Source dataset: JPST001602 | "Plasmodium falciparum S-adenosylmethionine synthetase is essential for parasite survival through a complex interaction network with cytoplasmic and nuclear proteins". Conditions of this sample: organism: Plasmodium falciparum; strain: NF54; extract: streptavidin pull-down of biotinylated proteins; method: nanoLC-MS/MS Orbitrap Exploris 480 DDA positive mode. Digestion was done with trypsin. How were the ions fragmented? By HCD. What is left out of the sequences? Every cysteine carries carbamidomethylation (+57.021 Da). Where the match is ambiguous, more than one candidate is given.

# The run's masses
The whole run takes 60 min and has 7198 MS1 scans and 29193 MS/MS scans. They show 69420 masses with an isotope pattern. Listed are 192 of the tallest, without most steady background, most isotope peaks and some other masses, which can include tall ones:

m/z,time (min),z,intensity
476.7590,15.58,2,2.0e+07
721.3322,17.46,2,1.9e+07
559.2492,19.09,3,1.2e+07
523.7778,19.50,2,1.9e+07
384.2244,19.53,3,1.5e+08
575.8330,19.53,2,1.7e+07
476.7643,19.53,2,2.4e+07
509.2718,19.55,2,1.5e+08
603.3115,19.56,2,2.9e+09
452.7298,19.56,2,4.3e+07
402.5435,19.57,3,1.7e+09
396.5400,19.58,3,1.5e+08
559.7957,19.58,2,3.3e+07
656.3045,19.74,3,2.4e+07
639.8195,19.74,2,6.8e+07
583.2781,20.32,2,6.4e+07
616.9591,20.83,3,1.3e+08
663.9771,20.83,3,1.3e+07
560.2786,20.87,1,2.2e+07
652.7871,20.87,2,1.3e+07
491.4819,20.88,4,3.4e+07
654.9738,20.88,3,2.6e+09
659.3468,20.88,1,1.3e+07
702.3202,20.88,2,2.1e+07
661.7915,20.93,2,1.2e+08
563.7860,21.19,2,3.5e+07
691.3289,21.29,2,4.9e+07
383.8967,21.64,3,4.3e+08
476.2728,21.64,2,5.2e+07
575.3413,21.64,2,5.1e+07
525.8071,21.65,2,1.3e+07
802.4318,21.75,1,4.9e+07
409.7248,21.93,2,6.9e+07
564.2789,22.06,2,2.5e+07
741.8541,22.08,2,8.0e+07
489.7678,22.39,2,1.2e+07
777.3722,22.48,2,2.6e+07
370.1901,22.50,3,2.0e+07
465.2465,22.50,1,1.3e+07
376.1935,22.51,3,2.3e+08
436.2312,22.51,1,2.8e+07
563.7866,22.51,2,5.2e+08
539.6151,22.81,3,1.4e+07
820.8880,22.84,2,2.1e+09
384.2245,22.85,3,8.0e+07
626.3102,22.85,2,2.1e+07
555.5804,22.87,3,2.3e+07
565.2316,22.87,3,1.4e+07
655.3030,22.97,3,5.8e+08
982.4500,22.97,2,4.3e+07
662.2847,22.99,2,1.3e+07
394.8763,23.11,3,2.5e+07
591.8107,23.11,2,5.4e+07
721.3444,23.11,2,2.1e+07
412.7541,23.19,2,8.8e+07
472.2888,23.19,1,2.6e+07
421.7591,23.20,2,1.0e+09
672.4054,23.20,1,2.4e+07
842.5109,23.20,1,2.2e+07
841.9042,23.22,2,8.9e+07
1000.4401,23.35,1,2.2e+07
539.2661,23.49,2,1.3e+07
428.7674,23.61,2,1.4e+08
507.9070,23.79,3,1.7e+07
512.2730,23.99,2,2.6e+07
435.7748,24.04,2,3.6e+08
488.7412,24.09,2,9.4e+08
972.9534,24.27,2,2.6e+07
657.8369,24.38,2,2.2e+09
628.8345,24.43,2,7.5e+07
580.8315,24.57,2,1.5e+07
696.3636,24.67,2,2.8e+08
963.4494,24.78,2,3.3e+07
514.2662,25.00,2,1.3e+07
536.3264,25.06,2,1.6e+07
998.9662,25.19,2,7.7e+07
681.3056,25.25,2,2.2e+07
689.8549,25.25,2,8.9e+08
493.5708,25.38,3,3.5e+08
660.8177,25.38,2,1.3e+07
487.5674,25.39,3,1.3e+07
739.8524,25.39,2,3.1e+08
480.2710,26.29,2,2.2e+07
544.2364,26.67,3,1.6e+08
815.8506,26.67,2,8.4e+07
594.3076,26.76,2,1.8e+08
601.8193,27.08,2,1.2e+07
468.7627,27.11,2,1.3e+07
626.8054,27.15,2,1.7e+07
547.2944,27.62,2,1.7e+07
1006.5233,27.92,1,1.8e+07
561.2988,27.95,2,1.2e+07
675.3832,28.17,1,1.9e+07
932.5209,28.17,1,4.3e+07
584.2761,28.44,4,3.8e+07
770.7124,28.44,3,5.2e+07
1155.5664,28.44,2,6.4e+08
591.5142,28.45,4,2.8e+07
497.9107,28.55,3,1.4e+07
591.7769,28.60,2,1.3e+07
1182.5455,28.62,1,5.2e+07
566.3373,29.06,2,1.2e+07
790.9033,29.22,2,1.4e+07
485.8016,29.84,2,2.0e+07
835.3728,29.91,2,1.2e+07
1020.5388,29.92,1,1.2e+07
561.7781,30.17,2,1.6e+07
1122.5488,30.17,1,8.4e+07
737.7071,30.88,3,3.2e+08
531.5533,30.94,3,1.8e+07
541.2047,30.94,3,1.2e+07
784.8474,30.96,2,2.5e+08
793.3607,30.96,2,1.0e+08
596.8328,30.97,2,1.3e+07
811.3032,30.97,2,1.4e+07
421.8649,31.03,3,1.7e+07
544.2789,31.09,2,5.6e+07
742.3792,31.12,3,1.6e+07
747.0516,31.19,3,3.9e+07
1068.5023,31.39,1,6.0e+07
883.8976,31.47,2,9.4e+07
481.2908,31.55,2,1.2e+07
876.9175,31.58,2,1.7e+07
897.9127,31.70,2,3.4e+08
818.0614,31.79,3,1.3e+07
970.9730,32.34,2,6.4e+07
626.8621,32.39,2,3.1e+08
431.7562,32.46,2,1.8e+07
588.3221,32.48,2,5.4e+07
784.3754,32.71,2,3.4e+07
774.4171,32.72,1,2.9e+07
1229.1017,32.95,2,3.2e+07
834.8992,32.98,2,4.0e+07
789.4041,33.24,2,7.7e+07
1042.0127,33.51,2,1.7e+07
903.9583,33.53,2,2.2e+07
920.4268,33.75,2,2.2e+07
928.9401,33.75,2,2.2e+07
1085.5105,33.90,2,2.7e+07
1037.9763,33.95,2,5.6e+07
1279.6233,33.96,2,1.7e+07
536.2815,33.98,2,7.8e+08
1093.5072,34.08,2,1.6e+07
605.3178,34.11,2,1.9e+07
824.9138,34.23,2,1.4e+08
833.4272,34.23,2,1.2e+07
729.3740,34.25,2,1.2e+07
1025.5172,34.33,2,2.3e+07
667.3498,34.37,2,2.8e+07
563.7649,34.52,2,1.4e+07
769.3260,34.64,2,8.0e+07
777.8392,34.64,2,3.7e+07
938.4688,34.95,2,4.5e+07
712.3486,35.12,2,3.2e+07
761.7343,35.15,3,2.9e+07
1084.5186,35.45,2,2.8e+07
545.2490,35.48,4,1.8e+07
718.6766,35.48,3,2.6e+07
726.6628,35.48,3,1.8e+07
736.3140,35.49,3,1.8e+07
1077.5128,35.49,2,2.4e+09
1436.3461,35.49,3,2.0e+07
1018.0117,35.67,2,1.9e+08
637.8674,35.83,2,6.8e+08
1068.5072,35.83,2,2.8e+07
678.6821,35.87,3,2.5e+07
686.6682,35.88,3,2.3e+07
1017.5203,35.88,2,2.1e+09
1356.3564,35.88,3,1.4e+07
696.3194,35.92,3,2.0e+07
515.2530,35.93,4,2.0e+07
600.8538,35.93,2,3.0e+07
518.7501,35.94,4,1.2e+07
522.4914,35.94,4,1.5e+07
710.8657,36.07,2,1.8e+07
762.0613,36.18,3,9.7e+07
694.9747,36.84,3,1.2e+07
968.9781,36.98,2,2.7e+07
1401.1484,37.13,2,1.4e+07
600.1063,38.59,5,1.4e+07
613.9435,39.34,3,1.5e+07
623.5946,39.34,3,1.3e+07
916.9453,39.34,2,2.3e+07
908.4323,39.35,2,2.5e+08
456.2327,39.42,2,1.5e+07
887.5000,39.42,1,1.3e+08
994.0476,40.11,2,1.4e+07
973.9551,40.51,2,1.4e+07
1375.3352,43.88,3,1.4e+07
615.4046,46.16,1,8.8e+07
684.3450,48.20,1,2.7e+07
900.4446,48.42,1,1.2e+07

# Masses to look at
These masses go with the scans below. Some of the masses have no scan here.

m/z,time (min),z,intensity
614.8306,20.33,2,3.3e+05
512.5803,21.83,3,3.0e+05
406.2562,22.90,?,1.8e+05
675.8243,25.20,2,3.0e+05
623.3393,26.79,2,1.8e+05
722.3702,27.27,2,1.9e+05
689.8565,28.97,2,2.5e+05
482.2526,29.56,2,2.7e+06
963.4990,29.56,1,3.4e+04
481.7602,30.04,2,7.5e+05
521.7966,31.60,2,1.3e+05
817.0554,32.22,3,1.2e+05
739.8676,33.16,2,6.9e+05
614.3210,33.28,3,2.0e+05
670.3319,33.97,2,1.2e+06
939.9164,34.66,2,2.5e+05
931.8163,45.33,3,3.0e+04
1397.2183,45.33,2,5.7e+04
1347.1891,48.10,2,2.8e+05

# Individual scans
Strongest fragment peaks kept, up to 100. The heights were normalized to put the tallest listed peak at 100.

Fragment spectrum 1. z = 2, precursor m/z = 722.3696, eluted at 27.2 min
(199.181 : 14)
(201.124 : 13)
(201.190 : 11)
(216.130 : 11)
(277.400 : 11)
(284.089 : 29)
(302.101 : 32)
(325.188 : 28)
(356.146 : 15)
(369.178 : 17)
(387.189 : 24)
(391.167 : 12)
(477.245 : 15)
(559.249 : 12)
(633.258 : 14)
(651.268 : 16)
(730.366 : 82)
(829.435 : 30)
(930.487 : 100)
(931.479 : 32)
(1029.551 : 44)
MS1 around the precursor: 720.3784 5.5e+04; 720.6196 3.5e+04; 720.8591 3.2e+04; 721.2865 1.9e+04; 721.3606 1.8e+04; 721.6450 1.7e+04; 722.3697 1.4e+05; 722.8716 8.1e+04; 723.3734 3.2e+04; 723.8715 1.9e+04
Fragment annotation:
- y8, 930.487
- y6, 730.366
- y9, 1029.551
- b3, 302.101
- y7, 829.435
- b3-H2O, 284.089
- int(VT), 201.124
Assignment: EGDIVTVGQCRPL (probable)

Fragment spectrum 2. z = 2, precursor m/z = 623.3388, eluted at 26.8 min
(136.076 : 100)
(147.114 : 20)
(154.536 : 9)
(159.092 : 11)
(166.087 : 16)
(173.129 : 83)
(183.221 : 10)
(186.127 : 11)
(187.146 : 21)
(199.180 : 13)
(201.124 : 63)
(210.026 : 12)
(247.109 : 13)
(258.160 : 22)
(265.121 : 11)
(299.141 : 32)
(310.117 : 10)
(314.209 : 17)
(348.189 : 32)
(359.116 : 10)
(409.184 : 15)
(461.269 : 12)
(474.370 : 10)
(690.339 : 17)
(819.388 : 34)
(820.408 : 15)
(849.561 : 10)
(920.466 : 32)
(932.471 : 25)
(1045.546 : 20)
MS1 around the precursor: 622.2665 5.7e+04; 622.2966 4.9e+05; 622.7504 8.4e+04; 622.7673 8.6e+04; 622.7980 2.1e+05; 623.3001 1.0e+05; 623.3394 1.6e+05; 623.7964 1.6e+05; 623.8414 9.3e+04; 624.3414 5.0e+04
Fragment annotation:
- a2, 173.129
- b2, 201.124
- y7, 819.388
- y3, 348.189
- y8, 932.471
- y1, 147.114
- y9, 1045.546
- b3, 314.209
- y6, 690.339
- y4, 461.269
Assignment: SILLENDINSK (confident)

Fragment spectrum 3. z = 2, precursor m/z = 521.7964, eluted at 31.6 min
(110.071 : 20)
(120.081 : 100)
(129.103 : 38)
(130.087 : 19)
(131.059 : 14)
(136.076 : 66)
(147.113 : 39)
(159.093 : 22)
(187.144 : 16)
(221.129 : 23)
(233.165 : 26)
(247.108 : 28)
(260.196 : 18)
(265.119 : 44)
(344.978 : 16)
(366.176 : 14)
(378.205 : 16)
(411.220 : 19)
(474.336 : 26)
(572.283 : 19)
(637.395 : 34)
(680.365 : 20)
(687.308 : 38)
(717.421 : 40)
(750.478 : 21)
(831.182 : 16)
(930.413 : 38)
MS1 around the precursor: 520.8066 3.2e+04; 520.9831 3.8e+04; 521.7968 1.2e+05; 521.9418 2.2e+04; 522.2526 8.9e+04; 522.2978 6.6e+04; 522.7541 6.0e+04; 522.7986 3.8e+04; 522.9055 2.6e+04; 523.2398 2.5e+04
Fragment annotation:
- imm(Y), 136.076
- a2, 265.119
- y1, 147.113
- y1-H2O, 129.103
- y5, 637.395
- y4, 474.336
- y6, 750.478
- y1-NH3, 130.087
- y2, 260.196
- a3, 378.205
Assignment: EYIYTILK (confident)

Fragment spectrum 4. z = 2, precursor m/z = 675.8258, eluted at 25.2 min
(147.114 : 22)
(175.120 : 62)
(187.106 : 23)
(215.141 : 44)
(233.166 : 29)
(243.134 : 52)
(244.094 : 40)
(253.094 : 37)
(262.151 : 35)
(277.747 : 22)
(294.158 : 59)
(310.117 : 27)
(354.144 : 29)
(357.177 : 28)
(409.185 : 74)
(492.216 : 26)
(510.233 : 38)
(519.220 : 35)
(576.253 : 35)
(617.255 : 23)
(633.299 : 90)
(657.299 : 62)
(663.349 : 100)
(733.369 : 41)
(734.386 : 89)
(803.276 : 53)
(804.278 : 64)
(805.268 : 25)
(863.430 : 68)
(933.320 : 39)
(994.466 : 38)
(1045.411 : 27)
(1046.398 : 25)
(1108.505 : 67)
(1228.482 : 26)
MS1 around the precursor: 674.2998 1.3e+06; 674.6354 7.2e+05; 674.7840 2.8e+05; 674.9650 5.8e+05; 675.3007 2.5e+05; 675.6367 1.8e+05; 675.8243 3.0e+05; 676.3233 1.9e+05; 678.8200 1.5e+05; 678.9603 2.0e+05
Fragment annotation:
- y5, 663.349
- y6, 734.386
- y7, 863.430
- y9, 1108.505
- y1, 175.120
- b2, 243.134
- a2, 215.141
- y8, 994.466
- b3, 357.177
- b5, 617.255
Assignment: IENMEAPIYDR (confident)

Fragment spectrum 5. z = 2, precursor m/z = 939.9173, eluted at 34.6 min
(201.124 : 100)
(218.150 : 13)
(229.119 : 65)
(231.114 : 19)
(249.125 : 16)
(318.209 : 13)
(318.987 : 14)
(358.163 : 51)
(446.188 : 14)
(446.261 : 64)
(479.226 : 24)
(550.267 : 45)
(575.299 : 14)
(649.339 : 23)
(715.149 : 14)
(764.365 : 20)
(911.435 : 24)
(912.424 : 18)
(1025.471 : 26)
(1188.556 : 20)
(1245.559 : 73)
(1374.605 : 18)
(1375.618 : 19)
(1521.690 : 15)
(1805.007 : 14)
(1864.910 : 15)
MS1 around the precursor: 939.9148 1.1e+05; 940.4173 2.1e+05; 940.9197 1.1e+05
Fragment annotation:
- a2, 201.124
- y11, 1245.559
- b2, 229.119
- b3, 358.163
- y5, 550.267
- y9, 1025.471
- y8, 911.435
- y4, 479.226
- y6, 649.339
- y7, 764.365
- y10, 1188.556
- y12 iso1, 1375.618
- y12, 1374.605
- y13, 1521.690
- y2, 218.150
Assignment: DLEFEGYNFDVATCAK (confident)

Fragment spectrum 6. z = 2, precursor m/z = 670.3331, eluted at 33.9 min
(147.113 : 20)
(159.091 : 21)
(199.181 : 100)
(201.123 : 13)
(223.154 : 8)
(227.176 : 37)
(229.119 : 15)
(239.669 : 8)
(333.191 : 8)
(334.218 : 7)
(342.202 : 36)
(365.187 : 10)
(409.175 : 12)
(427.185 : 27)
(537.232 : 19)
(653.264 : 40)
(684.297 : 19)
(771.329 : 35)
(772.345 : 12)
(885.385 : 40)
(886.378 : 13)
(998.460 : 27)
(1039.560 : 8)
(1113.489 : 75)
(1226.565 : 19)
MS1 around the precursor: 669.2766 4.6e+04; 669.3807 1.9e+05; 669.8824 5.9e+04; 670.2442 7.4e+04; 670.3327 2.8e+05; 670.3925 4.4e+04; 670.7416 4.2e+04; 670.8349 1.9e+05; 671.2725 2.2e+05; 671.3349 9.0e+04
Fragment annotation:
- a2, 199.181
- y10, 1113.489
- y8, 885.385
- b2, 227.176
- b3, 342.202
- y7, 771.329
- y9, 998.460
- y1, 147.113
- y11, 1226.565
- y6, 684.297
- y5, 537.232
- int(LD), 229.119
- int(LD-CO), 201.123
- y3, 365.187
Assignment: LLDLNSFGDSMK (confident)

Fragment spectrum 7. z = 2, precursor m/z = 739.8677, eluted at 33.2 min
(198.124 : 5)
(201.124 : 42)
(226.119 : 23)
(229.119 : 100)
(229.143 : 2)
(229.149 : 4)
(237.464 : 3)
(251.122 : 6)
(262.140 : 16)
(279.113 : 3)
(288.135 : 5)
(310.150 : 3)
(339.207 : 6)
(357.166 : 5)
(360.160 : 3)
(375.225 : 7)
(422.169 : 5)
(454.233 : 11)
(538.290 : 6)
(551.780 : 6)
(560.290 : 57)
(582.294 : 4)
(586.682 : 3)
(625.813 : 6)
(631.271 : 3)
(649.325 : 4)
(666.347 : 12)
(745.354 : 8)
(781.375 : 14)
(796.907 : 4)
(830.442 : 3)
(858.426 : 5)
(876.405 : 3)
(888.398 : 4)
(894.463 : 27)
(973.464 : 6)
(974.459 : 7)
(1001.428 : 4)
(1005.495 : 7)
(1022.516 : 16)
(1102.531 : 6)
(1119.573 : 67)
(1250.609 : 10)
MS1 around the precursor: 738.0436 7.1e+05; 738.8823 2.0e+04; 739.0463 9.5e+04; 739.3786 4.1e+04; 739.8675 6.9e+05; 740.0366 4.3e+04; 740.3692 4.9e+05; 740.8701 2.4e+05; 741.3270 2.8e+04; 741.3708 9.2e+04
Fragment annotation:
- b2, 229.119
- y9, 1119.573
- y9(2+), 560.290
- a2, 201.124
- y7, 894.463
- int(PQ), 226.119
- y2, 262.140
- y8, 1022.516
- y6, 781.375
- y5, 666.347
- int(PQLD), 454.233
- y10, 1250.609
- int(PQLDQY), 745.354
- y8-NH3, 1005.495
- y3, 375.225
- y10(2+), 625.813
- y9-NH3(2+), 551.780
- y9-NH3, 1102.531
- y4, 538.290
- int(PQL), 339.207
- int(PQ-CO), 198.124
- int(PQLDQ), 582.294
- y5-NH3, 649.325
- b3, 360.160
Assignment: VEMPQLDQYLDK (confident)

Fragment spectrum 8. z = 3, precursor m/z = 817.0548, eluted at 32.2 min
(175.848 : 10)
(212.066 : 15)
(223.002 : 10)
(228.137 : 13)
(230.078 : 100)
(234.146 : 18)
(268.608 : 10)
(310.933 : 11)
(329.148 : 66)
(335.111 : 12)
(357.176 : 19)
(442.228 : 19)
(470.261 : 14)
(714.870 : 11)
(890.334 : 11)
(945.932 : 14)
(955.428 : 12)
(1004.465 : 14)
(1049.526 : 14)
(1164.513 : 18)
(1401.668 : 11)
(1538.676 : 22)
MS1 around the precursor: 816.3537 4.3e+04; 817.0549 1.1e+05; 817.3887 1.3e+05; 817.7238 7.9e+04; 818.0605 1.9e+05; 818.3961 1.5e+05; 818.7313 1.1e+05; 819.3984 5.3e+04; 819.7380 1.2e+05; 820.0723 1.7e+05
Fragment annotation:
- b2, 230.078
- b3, 329.148
- y13, 1538.676
- int(VQE), 357.176
- b4, 442.228
- y2, 234.146
- b2-H2O, 212.066
- y16-H2O(2+), 945.932
- int(IVQE), 470.261
- y17(2+), 1004.465
- y9, 1049.526
- int(VQ), 228.137
Assignment: DNVIVQEIMNEDVNEKDTESK (probable)

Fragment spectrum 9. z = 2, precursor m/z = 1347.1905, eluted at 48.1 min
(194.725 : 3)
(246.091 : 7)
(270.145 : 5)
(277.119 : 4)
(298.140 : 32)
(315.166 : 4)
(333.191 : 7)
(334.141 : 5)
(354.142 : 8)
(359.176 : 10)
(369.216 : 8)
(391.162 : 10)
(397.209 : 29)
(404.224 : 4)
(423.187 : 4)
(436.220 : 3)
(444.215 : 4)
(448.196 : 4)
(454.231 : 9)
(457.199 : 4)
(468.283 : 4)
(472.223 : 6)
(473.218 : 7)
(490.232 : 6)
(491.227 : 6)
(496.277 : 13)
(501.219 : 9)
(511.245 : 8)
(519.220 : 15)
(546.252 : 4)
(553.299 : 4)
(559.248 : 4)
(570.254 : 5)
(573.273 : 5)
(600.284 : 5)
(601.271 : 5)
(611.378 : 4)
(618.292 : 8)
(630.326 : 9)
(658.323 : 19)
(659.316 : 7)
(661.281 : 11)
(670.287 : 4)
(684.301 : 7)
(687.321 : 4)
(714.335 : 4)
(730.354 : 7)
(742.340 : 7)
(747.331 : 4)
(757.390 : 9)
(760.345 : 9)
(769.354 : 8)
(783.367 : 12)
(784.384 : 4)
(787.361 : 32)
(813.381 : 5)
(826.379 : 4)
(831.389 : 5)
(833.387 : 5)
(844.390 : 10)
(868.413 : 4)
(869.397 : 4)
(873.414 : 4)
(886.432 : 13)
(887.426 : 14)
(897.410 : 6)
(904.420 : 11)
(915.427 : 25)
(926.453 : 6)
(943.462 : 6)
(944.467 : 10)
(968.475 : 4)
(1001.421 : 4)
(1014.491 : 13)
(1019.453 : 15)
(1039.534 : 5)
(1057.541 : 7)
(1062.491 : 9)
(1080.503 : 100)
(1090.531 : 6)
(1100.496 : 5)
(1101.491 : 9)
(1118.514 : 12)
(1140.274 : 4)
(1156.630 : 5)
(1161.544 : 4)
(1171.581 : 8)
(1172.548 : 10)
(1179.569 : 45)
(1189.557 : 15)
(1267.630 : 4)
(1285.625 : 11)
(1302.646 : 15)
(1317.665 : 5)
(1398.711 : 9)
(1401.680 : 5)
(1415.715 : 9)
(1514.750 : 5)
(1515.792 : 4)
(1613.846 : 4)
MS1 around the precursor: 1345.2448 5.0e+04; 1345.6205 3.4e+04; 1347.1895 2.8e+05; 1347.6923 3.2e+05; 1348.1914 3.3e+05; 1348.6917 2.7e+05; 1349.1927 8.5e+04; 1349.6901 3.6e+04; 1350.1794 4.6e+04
Fragment annotation:
- y11, 1080.503
- y12, 1179.569
- int(PAE), 298.140
- int(VPAE), 397.209
- b13, 1302.646
- b10, 1019.453
- b12, 1189.557
- b11, 1118.514
- y8, 783.367
- b13-NH3, 1285.625
- b9, 904.420
- int(GGFE), 391.162
- b3, 359.176
- y11-H2O, 1062.491
- b14, 1415.715
- b11-NH3, 1101.491
- b14-NH3, 1398.711
- int(PAEVG), 454.231
- b6, 618.292
- b2, 246.091
- y7, 684.301
- b6-NH3, 601.271
- int(GFE), 334.141
- b6-H2O, 600.284
- b8, 833.387
- y5, 570.254
- b11-H2O, 1100.496
- b16, 1613.846
- y12-H2O, 1161.544
- b7-H2O, 687.321
- y4, 423.187
- b10-H2O, 1001.421
Assignment: NMITGTSQADVALLVVPAEVGGFEGAF (confident)

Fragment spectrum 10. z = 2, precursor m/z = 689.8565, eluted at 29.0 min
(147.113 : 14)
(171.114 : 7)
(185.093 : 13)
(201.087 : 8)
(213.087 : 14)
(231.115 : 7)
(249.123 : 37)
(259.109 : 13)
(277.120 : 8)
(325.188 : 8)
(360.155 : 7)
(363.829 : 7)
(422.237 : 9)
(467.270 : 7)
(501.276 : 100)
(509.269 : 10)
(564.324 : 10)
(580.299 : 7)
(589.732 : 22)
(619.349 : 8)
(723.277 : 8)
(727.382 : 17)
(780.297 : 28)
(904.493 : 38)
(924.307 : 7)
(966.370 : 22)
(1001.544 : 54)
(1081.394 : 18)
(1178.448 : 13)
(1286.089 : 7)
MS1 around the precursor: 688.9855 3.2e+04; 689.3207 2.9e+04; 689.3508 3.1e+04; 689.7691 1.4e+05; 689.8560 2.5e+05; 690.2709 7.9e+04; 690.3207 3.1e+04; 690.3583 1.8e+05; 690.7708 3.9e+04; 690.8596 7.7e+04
Fragment annotation:
- y9(2+), 501.276
- y9, 1001.544
- y8, 904.493
- a2, 249.123
- y1, 147.113
- b2-H2O, 259.109
- y4, 509.269
- int(PVQ), 325.188
- b2, 277.120
- b3-H2O, 360.155
Assignment: EFTPPVQAAYQK (confident)

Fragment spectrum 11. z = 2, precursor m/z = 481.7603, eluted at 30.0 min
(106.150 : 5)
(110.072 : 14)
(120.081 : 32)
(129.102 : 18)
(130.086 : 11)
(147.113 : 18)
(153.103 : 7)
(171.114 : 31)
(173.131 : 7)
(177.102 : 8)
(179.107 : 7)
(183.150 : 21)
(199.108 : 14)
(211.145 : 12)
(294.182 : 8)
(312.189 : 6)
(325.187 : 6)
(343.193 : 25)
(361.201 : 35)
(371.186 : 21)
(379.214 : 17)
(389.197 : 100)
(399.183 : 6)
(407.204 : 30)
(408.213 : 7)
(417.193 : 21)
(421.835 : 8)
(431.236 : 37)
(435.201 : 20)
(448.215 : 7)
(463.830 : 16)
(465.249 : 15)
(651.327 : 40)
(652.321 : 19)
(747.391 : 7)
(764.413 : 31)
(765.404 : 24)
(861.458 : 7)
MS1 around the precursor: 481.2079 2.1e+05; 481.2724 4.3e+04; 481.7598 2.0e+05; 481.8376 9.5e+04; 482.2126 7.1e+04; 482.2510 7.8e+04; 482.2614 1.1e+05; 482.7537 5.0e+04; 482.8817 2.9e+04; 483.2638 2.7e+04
Fragment annotation:
- y5, 651.327
- y7(2+), 431.236
- imm(F), 120.081
- a2, 171.114
- y6, 764.413
- y1, 147.113
- y1-H2O, 129.102
- y4, 465.249
- b2, 199.108
- y1-NH3, 130.086
- y2, 294.182
- y6-NH3, 747.391
- y7, 861.458
Assignment: TPLWNGFK (confident)

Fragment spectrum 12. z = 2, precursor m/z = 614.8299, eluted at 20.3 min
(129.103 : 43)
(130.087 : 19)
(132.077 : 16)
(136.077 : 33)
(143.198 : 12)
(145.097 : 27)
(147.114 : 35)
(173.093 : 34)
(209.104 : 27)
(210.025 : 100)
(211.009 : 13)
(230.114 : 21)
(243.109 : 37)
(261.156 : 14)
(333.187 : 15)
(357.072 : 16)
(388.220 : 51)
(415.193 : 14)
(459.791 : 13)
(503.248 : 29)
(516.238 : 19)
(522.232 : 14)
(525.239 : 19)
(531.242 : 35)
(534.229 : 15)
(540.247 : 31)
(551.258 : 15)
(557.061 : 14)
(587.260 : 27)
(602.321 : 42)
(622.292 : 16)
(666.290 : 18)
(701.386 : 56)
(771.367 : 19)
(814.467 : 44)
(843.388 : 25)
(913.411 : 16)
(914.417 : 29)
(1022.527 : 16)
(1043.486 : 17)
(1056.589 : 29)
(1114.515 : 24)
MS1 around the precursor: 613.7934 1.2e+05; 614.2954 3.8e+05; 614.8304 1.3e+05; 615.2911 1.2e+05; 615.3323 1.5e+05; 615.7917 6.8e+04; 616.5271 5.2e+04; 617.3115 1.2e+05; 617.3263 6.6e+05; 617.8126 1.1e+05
Fragment annotation:
- y7, 701.386
- y4, 388.220
- y8, 814.467
- y1-H2O, 129.103
- y6, 602.321
- y1, 147.114
- b2, 173.093
- y5, 503.248
- a2, 145.097
- y1-NH3, 130.087
- b4, 415.193
Assignment: TANQLVVDGPSK (confident)

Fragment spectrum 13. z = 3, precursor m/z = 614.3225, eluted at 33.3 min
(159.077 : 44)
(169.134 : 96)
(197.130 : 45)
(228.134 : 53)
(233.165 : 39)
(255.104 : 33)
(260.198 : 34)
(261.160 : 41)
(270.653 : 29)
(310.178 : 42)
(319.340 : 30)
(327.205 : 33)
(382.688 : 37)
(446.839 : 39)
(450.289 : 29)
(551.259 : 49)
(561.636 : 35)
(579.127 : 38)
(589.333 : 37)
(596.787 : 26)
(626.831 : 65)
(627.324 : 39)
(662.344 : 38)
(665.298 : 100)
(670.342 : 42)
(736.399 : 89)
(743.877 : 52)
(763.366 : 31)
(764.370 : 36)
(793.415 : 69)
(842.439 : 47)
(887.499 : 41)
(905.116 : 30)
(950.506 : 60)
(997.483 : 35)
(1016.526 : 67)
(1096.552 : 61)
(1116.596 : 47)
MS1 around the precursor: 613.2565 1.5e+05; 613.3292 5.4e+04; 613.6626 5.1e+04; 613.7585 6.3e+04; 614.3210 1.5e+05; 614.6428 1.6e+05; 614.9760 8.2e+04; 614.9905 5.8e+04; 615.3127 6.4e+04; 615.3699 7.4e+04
Fragment annotation:
- y14(2+), 793.415
- y9, 1016.526
- y11(2+), 626.831
- a3, 228.134
- y13(2+), 743.877
- b2, 159.077
- y12(2+), 670.342
- y8, 887.499
- y2, 260.198
Assignment: TGPVFSHVEGNIEDVLK (confident)

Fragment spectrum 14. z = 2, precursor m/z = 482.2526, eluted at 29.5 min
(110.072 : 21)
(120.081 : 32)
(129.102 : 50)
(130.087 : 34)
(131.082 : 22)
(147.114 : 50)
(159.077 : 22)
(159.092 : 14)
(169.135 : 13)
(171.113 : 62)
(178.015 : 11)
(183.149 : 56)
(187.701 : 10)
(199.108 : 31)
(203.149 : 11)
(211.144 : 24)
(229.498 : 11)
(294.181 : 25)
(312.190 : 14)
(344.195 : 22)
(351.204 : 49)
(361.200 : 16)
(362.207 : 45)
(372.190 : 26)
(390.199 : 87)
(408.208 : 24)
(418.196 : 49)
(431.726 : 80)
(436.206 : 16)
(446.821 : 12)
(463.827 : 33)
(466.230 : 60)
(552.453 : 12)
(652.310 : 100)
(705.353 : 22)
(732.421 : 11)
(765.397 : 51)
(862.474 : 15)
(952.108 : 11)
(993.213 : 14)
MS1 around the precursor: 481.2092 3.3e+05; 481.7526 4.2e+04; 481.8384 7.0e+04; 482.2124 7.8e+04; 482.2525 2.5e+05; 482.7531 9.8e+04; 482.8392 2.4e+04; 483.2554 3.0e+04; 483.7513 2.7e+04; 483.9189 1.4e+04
Against scan 11, the neutral mass is about 0.98 Da heavier. The peaks in common include that scan's b2, y1 and y2. Moved by the same mass, divided by the ion's charge: that scan's y4 to 466.230, y5 to 652.310, y6 to 765.397, y7(2+) to 431.726.
Fragment annotation:
- y5, 652.310
- y7(2+), 431.726
- a2, 171.113
- y4, 466.230
- int(PL-CO), 183.149
- y6, 765.397
- y1-H2O, 129.102
- y1, 147.114
- y3, 351.204
- y1-NH3, 130.087
- imm(F), 120.081
- b2, 199.108
- y2, 294.181
- int(PL), 211.144
- imm(W), 159.092
- b3, 312.190
Assignment: TPLWN[Deamidated]GFK (confident)

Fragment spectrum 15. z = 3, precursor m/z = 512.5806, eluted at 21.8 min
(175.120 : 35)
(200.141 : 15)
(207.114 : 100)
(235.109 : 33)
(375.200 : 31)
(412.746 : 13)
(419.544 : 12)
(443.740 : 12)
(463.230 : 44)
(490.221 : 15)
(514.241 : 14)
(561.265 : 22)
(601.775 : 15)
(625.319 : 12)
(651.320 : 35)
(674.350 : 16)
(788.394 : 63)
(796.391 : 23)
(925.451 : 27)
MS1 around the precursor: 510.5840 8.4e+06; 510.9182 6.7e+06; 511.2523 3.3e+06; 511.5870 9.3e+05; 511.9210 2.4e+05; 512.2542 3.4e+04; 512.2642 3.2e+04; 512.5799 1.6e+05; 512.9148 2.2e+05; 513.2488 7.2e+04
Fragment annotation:
- a2, 207.114
- y7, 788.394
- y8(2+), 463.230
- y1, 175.120
- y11(2+), 651.320
- b2, 235.109
- y3, 375.200
- y8, 925.451
- y5, 561.265
- y6, 674.350
- int(VNYH), 514.241
Assignment: AYVNYHNLADAER (confident)

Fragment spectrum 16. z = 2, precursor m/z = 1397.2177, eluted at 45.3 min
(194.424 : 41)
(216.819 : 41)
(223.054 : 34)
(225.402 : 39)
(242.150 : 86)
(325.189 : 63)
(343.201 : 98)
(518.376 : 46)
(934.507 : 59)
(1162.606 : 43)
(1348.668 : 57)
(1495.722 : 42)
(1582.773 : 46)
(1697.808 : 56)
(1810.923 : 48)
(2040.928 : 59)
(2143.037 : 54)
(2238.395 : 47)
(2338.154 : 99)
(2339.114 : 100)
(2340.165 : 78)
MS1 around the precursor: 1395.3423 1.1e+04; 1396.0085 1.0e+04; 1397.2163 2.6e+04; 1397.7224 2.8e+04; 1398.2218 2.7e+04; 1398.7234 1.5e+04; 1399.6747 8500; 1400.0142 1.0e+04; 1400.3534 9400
Fragment annotation:
- y21, 2338.154
- b3, 343.201
- b2, 242.150
- b3-H2O, 325.189
- y8, 934.507
- y12, 1348.668
- y15, 1697.808
- y14, 1582.773
- y10, 1162.606
- y13, 1495.722
Assignment: LQTLPVTTEIDSFADIDYSLVEAPR (probable)

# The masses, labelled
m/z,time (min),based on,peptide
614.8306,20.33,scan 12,TANQLVVDGPSK
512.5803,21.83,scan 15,AYVNYHNLADAER
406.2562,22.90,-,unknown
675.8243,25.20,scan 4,IENMEAPIYDR
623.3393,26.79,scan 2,SILLENDINSK
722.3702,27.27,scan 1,EGDIVTVGQCRPL
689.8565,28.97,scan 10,EFTPPVQAAYQK
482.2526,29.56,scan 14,TPLWN[Deamidated]GFK
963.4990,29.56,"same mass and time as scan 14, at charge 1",TPLWN[Deamidated]GFK
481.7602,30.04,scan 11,TPLWNGFK
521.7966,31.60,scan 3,EYIYTILK
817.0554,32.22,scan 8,DNVIVQEIMNEDVNEKDTESK
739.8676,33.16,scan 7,VEMPQLDQYLDK
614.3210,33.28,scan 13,TGPVFSHVEGNIEDVLK
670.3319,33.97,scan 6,LLDLNSFGDSMK
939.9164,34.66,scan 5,DLEFEGYNFDVATCAK
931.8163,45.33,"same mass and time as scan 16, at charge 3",LQTLPVTTEIDSFADIDYSLVEAPR
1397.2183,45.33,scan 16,LQTLPVTTEIDSFADIDYSLVEAPR
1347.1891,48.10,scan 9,NMITGTSQADVALLVVPAEVGGFEGAF